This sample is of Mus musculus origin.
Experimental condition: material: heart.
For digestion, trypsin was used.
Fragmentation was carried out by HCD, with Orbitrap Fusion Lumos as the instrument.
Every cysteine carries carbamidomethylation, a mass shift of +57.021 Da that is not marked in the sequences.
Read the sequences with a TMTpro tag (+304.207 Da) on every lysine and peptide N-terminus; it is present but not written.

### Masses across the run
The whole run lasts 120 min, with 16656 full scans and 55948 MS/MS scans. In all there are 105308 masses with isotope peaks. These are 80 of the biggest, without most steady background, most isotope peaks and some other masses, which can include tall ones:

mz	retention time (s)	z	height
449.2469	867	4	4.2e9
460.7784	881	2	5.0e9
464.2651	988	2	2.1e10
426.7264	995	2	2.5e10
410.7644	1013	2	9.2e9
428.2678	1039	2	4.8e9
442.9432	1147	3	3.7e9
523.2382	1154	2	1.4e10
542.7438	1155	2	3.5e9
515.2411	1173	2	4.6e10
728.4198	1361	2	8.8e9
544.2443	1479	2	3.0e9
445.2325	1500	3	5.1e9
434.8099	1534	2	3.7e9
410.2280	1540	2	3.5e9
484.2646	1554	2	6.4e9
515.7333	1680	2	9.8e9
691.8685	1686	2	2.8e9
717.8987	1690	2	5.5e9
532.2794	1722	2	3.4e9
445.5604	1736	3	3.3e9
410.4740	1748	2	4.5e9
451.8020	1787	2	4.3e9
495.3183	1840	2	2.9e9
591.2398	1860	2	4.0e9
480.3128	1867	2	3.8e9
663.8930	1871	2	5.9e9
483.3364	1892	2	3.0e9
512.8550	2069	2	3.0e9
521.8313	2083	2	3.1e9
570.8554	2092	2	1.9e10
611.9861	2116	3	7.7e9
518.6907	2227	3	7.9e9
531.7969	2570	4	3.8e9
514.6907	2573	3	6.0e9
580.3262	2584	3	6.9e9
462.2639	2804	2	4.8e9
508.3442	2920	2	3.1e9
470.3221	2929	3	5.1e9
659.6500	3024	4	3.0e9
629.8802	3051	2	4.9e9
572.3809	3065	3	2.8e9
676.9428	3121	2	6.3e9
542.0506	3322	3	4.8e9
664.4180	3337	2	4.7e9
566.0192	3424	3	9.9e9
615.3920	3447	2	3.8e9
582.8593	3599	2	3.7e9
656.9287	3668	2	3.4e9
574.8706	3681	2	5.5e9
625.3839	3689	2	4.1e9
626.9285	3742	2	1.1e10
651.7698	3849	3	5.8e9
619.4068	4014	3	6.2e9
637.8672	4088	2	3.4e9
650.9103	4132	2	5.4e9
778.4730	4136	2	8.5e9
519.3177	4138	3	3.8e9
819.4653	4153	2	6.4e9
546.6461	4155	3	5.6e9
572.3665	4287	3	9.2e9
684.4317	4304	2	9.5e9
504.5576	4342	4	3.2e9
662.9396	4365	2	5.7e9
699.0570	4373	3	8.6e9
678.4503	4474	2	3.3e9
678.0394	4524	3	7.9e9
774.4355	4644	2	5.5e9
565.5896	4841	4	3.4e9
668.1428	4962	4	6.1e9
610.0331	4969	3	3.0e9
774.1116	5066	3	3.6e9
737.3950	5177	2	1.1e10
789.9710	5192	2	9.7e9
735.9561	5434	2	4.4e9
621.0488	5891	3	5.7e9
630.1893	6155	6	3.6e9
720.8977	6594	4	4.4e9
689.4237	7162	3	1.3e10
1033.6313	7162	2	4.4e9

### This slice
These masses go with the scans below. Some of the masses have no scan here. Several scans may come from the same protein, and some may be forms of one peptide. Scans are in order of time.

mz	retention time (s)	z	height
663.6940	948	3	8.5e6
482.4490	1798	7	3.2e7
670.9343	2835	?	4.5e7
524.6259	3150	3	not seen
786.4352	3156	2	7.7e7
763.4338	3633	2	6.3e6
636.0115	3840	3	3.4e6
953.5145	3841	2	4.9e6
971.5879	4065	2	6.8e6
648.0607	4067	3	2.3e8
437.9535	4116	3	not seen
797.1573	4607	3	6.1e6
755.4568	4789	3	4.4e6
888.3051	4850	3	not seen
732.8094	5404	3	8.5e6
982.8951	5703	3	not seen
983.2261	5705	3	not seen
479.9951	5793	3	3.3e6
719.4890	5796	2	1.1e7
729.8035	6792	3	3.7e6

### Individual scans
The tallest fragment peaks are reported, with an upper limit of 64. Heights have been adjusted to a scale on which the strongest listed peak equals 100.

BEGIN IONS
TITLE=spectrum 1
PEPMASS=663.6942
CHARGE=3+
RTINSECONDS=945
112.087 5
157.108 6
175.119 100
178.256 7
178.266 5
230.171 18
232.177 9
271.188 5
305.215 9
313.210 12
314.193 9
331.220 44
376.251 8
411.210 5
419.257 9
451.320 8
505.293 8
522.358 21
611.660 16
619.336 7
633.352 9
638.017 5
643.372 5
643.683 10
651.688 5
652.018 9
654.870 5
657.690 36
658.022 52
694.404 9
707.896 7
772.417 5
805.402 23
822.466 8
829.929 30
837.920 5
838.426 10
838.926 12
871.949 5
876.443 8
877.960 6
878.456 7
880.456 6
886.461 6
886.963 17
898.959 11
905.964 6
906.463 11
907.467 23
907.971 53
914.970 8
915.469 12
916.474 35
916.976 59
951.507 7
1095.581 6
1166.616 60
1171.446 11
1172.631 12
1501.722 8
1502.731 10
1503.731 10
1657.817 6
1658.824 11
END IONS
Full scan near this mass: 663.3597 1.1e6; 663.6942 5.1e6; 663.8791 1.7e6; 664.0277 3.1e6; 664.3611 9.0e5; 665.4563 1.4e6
Putative IDs: {"NAEKYAEEDRR": "99%"}
From: Stress-70 protein, mitochondrial (Hspa9, P38647)
Fragment assignments: Imm-R-NH3 (112.087), y1-H2O (157.108), y1 (175.119), whole tag (305.215), y2-H2O (313.210), y2-NH3 (314.193), y2 (331.220), b1 (419.257), b3 (619.336), b6²⁺ (643.372), precursor-H2O³⁺ (657.690), precursor-NH3³⁺ (658.022), b7²⁺ (707.896), b8²⁺ (772.417), b9²⁺ (829.929)
Probable second peptide in the scan: AEGAGDAK (2+, m/z 663.88): y1 (451.320), b2 (505.293), y2 (522.358), b4 (633.352), y4 (694.404), b6 (805.402), y6 (822.466), b7 (876.443), y7 (951.507)

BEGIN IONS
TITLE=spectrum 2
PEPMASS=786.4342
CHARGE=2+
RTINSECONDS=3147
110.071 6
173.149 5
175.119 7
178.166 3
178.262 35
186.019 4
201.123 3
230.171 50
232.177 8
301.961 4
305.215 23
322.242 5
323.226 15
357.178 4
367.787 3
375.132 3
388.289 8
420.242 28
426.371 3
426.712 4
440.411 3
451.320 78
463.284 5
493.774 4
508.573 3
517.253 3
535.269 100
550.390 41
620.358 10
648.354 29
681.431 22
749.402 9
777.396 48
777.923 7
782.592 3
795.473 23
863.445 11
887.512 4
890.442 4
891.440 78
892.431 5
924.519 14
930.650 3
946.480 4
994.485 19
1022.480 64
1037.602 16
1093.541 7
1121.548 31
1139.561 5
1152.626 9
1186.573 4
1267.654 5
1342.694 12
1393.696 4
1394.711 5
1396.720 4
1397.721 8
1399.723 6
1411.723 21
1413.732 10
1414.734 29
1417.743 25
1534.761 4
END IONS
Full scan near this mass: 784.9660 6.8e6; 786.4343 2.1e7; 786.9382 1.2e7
Putative IDs: {"DDIENMVK": "99%"}
From: Stress-70 protein, mitochondrial (Hspa9, P38647)
Fragment assignments: whole tag (305.215), int. IEN (357.178), int. ENM (375.132), b1 (420.242), y1 (451.320), b2-H2O (517.253), b2 (535.269), y2 (550.390), a3 (620.358), b3 (648.354), y3 (681.431), a4 (749.402), b4 (777.396), precursor-NH3²⁺ (777.923), y4 (795.473), a5 (863.445), b5 (891.440), y5 (924.519), a6 (994.485), b6 (1022.480), y6 (1037.602), b7 (1121.548), y7 (1152.626)

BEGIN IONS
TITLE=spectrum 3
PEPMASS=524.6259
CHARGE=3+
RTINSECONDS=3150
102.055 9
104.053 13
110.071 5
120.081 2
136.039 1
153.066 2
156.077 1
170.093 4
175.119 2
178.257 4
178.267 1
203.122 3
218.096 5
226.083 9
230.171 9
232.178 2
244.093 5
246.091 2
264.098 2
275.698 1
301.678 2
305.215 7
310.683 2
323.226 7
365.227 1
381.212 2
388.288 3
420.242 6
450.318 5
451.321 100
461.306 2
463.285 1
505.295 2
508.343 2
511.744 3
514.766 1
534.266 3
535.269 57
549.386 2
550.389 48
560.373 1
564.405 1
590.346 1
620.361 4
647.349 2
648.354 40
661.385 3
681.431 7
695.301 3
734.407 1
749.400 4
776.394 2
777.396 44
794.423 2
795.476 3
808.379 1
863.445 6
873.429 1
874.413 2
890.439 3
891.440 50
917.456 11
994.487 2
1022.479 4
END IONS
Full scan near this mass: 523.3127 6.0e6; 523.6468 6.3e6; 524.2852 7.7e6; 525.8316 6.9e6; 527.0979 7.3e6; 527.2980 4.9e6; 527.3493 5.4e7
The same neutral mass as scan 2, in a different charge state and at about the same time. Shared peaks include scan 2's b3, b4, b5, b6, y1, y2, y3 and y4.
Putative IDs: {"DDIENMVK": "99%"}
From: Stress-70 protein, mitochondrial (Hspa9, P38647)
Fragment assignments: Imm-E (102.055), Imm-M (104.053), int. NM-CO (218.096), int. EN-H2O (226.083), int. EN (244.093), int. NM (246.091), y2²⁺ (275.698), whole tag (305.215), b1 (420.242), y1 (451.321), b2 (535.269), y2 (550.389), a3 (620.361), b3 (648.354), y3 (681.431), a4 (749.400), b4 (777.396), y4 (795.476), a5 (863.445), b5-H2O (873.429), b5-NH3 (874.413), b5 (891.440), a6 (994.487), b6 (1022.479)

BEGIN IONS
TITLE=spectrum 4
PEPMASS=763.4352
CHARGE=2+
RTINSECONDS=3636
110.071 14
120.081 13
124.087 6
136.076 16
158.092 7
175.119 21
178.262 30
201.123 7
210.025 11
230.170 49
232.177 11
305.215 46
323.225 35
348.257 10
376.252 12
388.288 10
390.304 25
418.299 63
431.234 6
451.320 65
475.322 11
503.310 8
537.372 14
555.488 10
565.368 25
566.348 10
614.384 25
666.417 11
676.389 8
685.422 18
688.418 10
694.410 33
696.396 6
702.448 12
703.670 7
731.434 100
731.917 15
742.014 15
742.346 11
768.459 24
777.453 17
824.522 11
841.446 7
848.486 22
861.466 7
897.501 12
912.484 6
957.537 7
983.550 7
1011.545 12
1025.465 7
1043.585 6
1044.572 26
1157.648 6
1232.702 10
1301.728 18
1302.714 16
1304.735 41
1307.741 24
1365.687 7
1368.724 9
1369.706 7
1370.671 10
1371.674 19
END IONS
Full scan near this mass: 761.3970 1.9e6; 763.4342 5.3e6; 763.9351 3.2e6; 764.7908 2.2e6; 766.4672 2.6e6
Putative IDs: {"LFEM[Oxidation]AYK": "99%"}
From: Stress-70 protein, mitochondrial (Hspa9, P38647)
Fragment assignments: Imm-F (120.081), Imm-Y (136.076), whole tag (305.215), a1 (390.304), b1 (418.299), y1 (451.320), a2 (537.372), b2 (565.368), y2 (614.384), a3 (666.417), y3 (685.422), b3 (694.410), precursor-CH4SO²⁺ (731.434), y4-CH4SO (768.459), b4-CH4SO (777.453), b4 (841.446), b5-CH4SO (848.486), y5-CH4SO (897.501), b5 (912.484), b6-CH4SO (1011.545), y6-CH4SO (1044.572)

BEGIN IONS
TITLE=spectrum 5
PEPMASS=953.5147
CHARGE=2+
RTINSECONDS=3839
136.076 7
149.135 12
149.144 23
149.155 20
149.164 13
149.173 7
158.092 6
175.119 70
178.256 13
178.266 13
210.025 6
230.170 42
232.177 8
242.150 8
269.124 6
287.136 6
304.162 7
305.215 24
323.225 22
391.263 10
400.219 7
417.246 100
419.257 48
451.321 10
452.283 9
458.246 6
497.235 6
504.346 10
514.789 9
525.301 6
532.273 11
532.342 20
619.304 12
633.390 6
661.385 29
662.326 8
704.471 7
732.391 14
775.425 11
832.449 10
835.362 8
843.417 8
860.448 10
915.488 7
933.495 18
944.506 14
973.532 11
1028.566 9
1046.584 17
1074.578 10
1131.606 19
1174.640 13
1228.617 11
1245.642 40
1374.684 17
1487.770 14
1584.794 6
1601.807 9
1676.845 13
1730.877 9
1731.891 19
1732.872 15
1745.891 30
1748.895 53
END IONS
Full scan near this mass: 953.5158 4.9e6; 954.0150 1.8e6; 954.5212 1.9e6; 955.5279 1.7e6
Putative IDs: {"NLENGTLQLSDLER": "99%"}
From: Serine/threonine-protein kinase 24 (Stk24, Q99KH8)
Fragment assignments: y1-NH3 (158.092), y1 (175.119), int. LQ (242.150), y2-NH3 (287.136), y2 (304.162), whole tag (305.215), a1 (391.263), y3-NH3 (400.219), y3 (417.246), b1 (419.257), a2 (504.346), y4 (532.273), b2 (532.342), y5 (619.304), a3 (633.390), b3 (661.385), y6 (732.391), b4 (775.425), b5 (832.449), y7-NH3 (843.417), y7 (860.448), b6-H2O (915.488), b6 (933.495), precursor-H2O²⁺ (944.506), y8 (973.532), b7-H2O (1028.566), b7 (1046.584), y9 (1074.578), y10 (1131.606), b8 (1174.640), y11-NH3 (1228.617), y11 (1245.642), y12 (1374.684), y13 (1487.770)

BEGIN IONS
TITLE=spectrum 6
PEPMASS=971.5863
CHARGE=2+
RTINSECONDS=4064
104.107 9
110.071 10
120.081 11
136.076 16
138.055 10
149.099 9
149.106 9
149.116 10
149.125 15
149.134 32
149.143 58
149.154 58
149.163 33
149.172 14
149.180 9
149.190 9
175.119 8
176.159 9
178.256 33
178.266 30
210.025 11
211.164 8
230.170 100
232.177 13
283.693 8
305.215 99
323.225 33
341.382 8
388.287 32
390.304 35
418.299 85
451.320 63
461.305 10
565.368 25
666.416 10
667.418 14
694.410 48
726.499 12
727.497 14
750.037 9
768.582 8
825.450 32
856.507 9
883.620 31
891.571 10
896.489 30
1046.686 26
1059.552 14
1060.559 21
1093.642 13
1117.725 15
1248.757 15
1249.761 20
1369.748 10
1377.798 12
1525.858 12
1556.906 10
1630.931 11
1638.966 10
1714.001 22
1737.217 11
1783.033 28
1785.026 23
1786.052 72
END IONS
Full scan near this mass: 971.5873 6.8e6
Compared with scan 4, this peptide measures about 416.30 Da heavier. Shared peaks include that scan's b1, b2, b3 and y1.
Putative IDs: {"LFEMAYKK": "99%"}
From: Stress-70 protein, mitochondrial (Hspa9, P38647)
Fragment assignments: Imm-F (120.081), Imm-Y (136.076), whole tag (305.215), a1 (390.304), b1 (418.299), y1 (451.320), b2 (565.368), a3 (666.416), b3 (694.410), b4 (825.450), y2 (883.620), b5 (896.489), y3 (1046.686), b6 (1059.552), y4 (1117.725), y5 (1248.757), y5 13C (1249.761), y6 (1377.798)

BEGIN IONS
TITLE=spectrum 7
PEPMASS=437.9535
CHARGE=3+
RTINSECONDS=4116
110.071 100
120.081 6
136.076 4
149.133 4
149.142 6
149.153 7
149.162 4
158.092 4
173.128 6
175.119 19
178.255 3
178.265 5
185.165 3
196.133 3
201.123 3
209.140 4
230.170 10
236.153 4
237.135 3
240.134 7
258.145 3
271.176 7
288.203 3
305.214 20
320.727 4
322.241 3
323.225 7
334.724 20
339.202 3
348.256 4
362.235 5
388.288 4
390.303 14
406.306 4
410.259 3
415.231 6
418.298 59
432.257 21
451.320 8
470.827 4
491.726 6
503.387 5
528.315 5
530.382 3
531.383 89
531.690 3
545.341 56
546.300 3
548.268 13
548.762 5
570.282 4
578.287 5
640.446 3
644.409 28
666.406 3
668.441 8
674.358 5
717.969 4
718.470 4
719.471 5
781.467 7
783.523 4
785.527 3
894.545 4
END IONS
Putative IDs: {"ILHVLGSIR": "99%"}
From: Actin-related protein 10 (Actr10, Q9QZB7)
Fragment assignments: Imm-H (110.071), y1-NH3 (158.092), int. SI-CO (173.128), y1 (175.119), int. SI (201.123), int. HV-CO (209.140), int. HV (237.135), int. LGS-H2O (240.134), int. LGS (258.145), y2-NH3 (271.176), y2 (288.203), whole tag (305.214), b3²⁺ (334.724), a1 (390.303), y4-NH3 (415.231), b1 (418.298), y4 (432.257), a2 (503.387), y5-NH3 (528.315), b2 (531.383), y5 (545.341), a3 (640.446), y6 (644.409), b3 (668.441), y7 (781.467), y8 (894.545)

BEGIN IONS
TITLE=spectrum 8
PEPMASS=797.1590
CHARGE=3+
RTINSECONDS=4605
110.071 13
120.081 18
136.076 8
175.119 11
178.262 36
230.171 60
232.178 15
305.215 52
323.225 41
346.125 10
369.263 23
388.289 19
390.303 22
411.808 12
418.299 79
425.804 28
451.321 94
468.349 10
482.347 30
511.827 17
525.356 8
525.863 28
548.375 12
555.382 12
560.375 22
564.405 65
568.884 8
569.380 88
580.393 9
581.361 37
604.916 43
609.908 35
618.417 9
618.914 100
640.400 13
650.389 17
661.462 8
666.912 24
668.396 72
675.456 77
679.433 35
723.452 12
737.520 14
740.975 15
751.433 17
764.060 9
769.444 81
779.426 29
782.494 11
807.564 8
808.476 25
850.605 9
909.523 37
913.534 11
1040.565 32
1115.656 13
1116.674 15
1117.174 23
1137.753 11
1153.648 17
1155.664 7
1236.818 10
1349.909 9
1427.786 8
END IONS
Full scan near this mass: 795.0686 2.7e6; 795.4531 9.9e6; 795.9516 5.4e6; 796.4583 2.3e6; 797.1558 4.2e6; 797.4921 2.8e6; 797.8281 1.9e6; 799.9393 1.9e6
Putative IDs: {"KIISSVIMTEDIK": "99%"}
From: Eukaryotic translation initiation factor 4 gamma 1 (Eif4g1, Q6NZJ6)
Fragment assignments: whole tag (305.215), int. TED (346.125), b1²⁺ (369.263), b2²⁺ (425.804), y1 (451.321), b3²⁺ (482.347), b4²⁺ (525.863), b5-H2O²⁺ (560.375), y2 (564.405), b5²⁺ (569.380), b6-H2O²⁺ (609.908), b6²⁺ (618.914), b7²⁺ (675.456), y3 (679.433), b1 (737.520), b8²⁺ (740.975), b9-H2O²⁺ (782.494), y4 (808.476), b2 (850.605), y5 (909.523), b11²⁺ (913.534), y6 (1040.565), b5 (1137.753), y7 (1153.648), b6 (1236.818), b7 (1349.909)

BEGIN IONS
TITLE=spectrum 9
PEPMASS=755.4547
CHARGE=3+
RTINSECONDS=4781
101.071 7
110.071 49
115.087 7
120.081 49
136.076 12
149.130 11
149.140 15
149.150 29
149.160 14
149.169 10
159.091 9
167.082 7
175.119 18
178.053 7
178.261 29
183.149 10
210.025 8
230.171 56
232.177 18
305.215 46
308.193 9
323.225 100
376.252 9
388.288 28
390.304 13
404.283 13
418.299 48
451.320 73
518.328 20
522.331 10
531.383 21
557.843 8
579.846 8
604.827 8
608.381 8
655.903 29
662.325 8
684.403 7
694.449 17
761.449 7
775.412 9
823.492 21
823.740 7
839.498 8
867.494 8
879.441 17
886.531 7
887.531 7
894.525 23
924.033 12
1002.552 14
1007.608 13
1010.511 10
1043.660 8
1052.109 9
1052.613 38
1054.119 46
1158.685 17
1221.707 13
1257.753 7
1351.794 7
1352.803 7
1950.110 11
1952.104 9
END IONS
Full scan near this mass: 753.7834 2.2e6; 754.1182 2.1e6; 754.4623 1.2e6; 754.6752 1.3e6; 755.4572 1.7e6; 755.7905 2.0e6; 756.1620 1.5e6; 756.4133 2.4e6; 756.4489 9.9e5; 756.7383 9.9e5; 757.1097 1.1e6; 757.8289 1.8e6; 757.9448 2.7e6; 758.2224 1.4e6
Putative IDs: {"LLYEALVDCKK": "99%"}
From: Eukaryotic translation initiation factor 3 subunit M (Eif3m, Q99JX4)
Fragment assignments: Imm-Y (136.076), whole tag (305.215), a1 (390.304), b1 (418.299), y1 (451.320), y3²⁺ (522.331), b2 (531.383), y4²⁺ (579.846), b3 (694.449), b4 (823.492), y9²⁺ (867.494), b5 (894.525), y10²⁺ (924.033), b6 (1007.608), y3 (1043.660), y4 (1158.685), b8 (1221.707), y5 (1257.753)

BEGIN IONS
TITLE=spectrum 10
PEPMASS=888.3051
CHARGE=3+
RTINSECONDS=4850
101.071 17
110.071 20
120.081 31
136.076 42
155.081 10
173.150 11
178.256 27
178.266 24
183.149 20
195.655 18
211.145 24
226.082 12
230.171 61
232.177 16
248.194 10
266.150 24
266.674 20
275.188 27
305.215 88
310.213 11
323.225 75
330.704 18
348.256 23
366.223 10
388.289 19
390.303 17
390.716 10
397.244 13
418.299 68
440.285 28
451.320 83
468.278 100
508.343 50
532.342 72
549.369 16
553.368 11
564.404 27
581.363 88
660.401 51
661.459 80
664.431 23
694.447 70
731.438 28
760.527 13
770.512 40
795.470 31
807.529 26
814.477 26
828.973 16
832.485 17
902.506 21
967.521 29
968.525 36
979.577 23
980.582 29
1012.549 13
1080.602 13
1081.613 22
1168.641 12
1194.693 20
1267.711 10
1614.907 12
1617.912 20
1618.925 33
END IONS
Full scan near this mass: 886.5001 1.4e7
Putative IDs: no reliable match
Several fragments fit a peptide of similar m/z: YIIIGDMGVGK (2+, m/z 887.53): y1 (451.320), y2 (508.343), b2 (581.363), y4 (664.431), b3 (694.447), y5 (795.470), b4 (807.529), y7 (967.521), b6 (979.577), y8 (1080.602)

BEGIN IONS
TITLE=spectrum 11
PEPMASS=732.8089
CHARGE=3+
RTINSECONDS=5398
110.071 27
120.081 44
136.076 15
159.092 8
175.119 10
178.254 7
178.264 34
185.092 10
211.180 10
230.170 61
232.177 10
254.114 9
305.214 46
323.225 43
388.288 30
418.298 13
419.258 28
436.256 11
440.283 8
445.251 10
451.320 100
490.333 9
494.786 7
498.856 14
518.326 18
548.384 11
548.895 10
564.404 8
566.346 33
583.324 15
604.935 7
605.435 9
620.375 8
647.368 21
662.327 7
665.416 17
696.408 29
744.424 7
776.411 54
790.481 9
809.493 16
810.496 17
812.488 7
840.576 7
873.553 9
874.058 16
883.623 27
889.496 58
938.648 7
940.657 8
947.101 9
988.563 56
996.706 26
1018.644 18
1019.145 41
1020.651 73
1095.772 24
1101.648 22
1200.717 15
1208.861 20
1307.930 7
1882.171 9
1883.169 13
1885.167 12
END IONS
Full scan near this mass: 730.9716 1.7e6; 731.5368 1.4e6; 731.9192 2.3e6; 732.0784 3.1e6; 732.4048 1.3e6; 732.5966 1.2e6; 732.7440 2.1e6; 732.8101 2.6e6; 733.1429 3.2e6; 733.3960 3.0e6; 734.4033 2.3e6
Putative IDs: {"NVEELVIVLKK": "99%"}
From: Coatomer subunit beta (Copb1, Q9JIF7)
Fragment assignments: whole tag (305.214), b1 (419.258), y1 (451.320), a2 (490.333), y3²⁺ (498.856), b2 (518.326), y5²⁺ (604.935), y5²⁺ 13C (605.435), b3 (647.368), b4 (776.411), b10²⁺ (873.553), b10²⁺ 13C (874.058), y2 (883.623), b5 (889.496), b6 (988.563), y3 (996.706), y4 (1095.772), b7 (1101.648), b8 (1200.717), y5 (1208.861), y6 (1307.930)
Probable second peptide in the scan: MFLITNSPSSFVDK (3+, m/z 732.08): y2 (566.346), b2 (583.324), y3 (665.416), b3 (696.408), b4 (809.493), y4 (812.488)

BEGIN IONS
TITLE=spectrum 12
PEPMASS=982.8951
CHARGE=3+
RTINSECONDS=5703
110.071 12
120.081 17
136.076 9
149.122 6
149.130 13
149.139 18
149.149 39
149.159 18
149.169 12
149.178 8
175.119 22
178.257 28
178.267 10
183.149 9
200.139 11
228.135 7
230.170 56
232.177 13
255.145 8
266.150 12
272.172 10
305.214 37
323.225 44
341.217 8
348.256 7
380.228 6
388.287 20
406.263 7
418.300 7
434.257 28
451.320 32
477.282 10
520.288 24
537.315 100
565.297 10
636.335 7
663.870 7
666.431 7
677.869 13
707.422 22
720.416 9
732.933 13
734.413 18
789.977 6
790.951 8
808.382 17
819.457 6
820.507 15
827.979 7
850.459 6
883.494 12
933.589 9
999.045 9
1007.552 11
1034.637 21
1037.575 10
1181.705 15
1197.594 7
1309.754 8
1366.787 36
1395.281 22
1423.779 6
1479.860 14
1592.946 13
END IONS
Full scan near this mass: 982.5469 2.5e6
Putative IDs: {"EMAGDNKLLGQFTLIGIPPAPR": "99%"}
From: Stress-70 protein, mitochondrial (Hspa9, P38647)
Fragment assignments: Imm-F (120.081), y1 (175.119), y2-NH3 (255.145), int. PPA (266.150), y2 (272.172), whole tag (305.214), a1 (406.263), b1 (434.257), y5-NH3 (520.288), y5 (537.315), b2 (565.297), b3 (636.335), b7²⁺ (677.869), y7 (707.422), b8²⁺ (734.413), b9²⁺ (790.951), b5 (808.382), b10²⁺ (819.457), y8 (820.507), b11²⁺ (883.494), y9 (933.589), b13-NH3²⁺ (999.045), b13²⁺ (1007.552), y10 (1034.637), y11 (1181.705), y12 (1309.754), y13 (1366.787), y14 (1479.860), y15 (1592.946)

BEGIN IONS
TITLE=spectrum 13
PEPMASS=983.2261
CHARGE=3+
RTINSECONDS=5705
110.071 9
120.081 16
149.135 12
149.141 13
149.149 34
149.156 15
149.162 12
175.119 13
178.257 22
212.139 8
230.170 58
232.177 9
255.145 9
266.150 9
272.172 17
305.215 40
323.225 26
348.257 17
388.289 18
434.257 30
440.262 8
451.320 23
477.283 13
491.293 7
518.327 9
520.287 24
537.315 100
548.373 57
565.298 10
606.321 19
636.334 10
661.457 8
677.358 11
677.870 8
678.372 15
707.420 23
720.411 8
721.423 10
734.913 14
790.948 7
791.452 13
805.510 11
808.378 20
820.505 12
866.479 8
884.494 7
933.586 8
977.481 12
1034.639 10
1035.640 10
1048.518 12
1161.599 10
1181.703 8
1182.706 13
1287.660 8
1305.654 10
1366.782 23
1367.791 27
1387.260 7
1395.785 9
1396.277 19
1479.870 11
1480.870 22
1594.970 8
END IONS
Relative to scan 12, the neutral mass is about 0.99 Da heavier. Shared peaks include scan 12's y5, y7, y8, y9, y10, y11, y13 and y14. Moved by the same mass, divided by the ion's charge: scan 12's b9²⁺ to 791.452.
Putative IDs: {"EMAGDN[Deamidated]KLLGQFTLIGIPPAPR": "60%", "EMAGDNKLLGQFTLIGIPPAPR via the M+1 peak": "35%"}
From: Stress-70 protein, mitochondrial (Hspa9, P38647)
Fragment assignments for the leading candidate: Imm-F (120.081), y1 (175.119), y2-NH3 (255.145), int. PPA (266.150), y2 (272.172), whole tag (305.215), b1 (434.257), y4 (440.262), y5-NH3 (520.287), y5 (537.315), b2 (565.298), b3 (636.334), y7 (707.420), b9²⁺ (791.452), b5 (808.378), y8 (820.505), y9 (933.586), y10 (1034.639), y10 13C (1035.640), y11 (1181.703), y13 (1366.782), y13 13C (1367.791), y14 (1479.870)

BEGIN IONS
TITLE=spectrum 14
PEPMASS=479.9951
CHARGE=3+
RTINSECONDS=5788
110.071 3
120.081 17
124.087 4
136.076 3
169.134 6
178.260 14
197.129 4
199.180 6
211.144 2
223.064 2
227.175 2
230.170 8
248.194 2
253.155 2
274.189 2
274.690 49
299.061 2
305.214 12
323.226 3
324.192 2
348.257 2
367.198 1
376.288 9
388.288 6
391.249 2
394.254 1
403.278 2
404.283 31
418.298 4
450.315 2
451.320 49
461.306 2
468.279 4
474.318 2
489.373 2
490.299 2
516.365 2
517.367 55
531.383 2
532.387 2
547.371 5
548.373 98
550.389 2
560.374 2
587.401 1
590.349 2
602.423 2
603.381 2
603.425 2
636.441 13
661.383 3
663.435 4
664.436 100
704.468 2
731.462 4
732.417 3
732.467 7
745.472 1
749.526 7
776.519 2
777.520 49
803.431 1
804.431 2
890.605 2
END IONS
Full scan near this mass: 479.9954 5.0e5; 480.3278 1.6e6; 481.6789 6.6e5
Putative IDs: {"VLFLIPK": "98%"}
From: Serine/threonine-protein kinase 24 (Stk24, Q99KH8) (or a close relative)
Fragment assignments: Imm-F (120.081), int. LI-CO (199.180), int. IP (211.144), int. LI (227.175), y2²⁺ (274.690), whole tag (305.214), a1 (376.288), b1 (404.283), y1 (451.320), y5²⁺ (461.306), precursor-NH3³⁺ (474.318), a2 (489.373), b2 (517.367), y2 (548.373), a3 (636.441), b3 (664.436), a4 (749.526), b4 (777.520), b5 (890.605)

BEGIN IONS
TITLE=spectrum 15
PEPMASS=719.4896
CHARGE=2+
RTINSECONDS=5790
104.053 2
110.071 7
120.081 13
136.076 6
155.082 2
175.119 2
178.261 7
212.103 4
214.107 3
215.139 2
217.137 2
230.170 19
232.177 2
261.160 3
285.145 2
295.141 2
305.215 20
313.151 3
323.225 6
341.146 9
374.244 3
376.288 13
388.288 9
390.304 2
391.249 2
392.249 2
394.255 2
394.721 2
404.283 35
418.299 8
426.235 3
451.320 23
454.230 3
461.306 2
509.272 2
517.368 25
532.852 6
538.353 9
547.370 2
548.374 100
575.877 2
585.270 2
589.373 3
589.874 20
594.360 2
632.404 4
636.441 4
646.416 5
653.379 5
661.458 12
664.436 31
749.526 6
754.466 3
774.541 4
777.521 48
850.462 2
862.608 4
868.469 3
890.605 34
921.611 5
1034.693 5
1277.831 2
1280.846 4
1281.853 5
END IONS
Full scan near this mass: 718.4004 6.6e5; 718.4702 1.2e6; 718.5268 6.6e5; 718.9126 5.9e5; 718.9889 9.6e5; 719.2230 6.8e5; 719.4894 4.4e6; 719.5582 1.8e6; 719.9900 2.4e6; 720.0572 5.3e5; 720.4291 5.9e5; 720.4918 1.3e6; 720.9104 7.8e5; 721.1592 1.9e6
The same neutral mass as scan 14, at another charge and at about the same time. The peaks in common include that scan's b1, b2, b3, b4, b5, y1, y2 and y5²⁺.
Putative IDs: {"VLFLIPK": "99%"}
From: Serine/threonine-protein kinase 24 (Stk24, Q99KH8) (or a close relative)
Fragment assignments: Imm-F (120.081), int. LF (261.160), whole tag (305.215), int. LFL (374.244), a1 (376.288), b1 (404.283), y1 (451.320), y5²⁺ (461.306), b2 (517.368), y2 (548.374), a3 (636.441), y3 (661.458), b3 (664.436), a4 (749.526), y4 (774.541), b4 (777.521), a5 (862.608), b5 (890.605), y5 (921.611), y6 (1034.693)

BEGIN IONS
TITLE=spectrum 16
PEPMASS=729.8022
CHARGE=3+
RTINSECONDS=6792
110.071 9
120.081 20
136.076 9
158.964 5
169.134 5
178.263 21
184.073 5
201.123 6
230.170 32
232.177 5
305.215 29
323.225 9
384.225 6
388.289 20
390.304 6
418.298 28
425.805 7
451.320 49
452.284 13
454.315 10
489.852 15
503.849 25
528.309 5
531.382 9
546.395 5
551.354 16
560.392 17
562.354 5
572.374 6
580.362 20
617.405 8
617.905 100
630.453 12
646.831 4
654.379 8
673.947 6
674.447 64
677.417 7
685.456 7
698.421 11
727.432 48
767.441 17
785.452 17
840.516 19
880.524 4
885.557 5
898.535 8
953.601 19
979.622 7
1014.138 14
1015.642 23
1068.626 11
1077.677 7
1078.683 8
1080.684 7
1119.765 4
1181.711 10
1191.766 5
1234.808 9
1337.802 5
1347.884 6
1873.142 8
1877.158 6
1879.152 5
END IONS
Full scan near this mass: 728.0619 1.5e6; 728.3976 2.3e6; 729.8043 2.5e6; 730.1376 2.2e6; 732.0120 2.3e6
Putative IDs: {"LKGVIDLIFEK": "99%"}
From: Eukaryotic translation initiation factor 4 gamma 1 (Eif4g1, Q6NZJ6)
Fragment assignments: Imm-F (120.081), whole tag (305.215), a1 (390.304), b1 (418.298), b2²⁺ (425.805), y1 (451.320), b3²⁺ (454.315), b4²⁺ (503.849), b5²⁺ (560.392), y2-H2O (562.354), y2 (580.362), b6²⁺ (617.905), b7²⁺ (674.447), y3 (727.432), y4 (840.516), y10²⁺ (885.557), y5 (953.601), y6 (1068.626), y7 (1181.711), b6 (1234.808), y9 (1337.802), b7 (1347.884)

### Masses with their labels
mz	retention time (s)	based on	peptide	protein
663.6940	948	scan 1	NAEKYAEEDRR	Hspa9
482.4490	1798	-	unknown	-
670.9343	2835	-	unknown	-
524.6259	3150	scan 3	DDIENMVK	Hspa9
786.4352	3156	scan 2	DDIENMVK	Hspa9
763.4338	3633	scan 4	LFEM[Oxidation]AYK	Hspa9
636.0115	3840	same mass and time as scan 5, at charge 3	NLENGTLQLSDLER	Stk24
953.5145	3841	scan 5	NLENGTLQLSDLER	Stk24
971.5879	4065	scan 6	LFEMAYKK	Hspa9
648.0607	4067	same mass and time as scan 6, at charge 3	LFEMAYKK	Hspa9
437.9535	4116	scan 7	ILHVLGSIR	Actr10
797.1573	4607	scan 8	KIISSVIMTEDIK	Eif4g1
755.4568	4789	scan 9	LLYEALVDCKK	Eif3m
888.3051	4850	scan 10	unknown	-
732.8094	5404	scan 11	NVEELVIVLKK	Copb1
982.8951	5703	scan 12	EMAGDNKLLGQFTLIGIPPAPR	Hspa9
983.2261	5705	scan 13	EMAGDN[Deamidated]KLLGQFTLIGIPPAPR (modification uncertain)	Hspa9
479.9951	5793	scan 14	VLFLIPK	Stk24 (or a close relative)
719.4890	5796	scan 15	VLFLIPK	Stk24 (or a close relative)
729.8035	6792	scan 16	LKGVIDLIFEK	Eif4g1

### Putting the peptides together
- Scans 1, 2, 3, 4, 6, 12 and 13: 5 peptides of Stress-70 protein, mitochondrial (Hspa9, P38647). These scans cover residues 492-513, 556-574 and 647-654 of its 679 residues.
- Scans 5, 14 and 15: 2 peptides of Serine/threonine-protein kinase 24 (Stk24, Q99KH8). These scans cover residues 227-233 and 336-349 of its 431 residues. 1 of the peptides could also come from a close relative.
- Scans 8 and 16: 2 peptides of Eukaryotic translation initiation factor 4 gamma 1 (Eif4g1, Q6NZJ6). These scans cover residues 718-730 and 798-808 of its 1600 residues.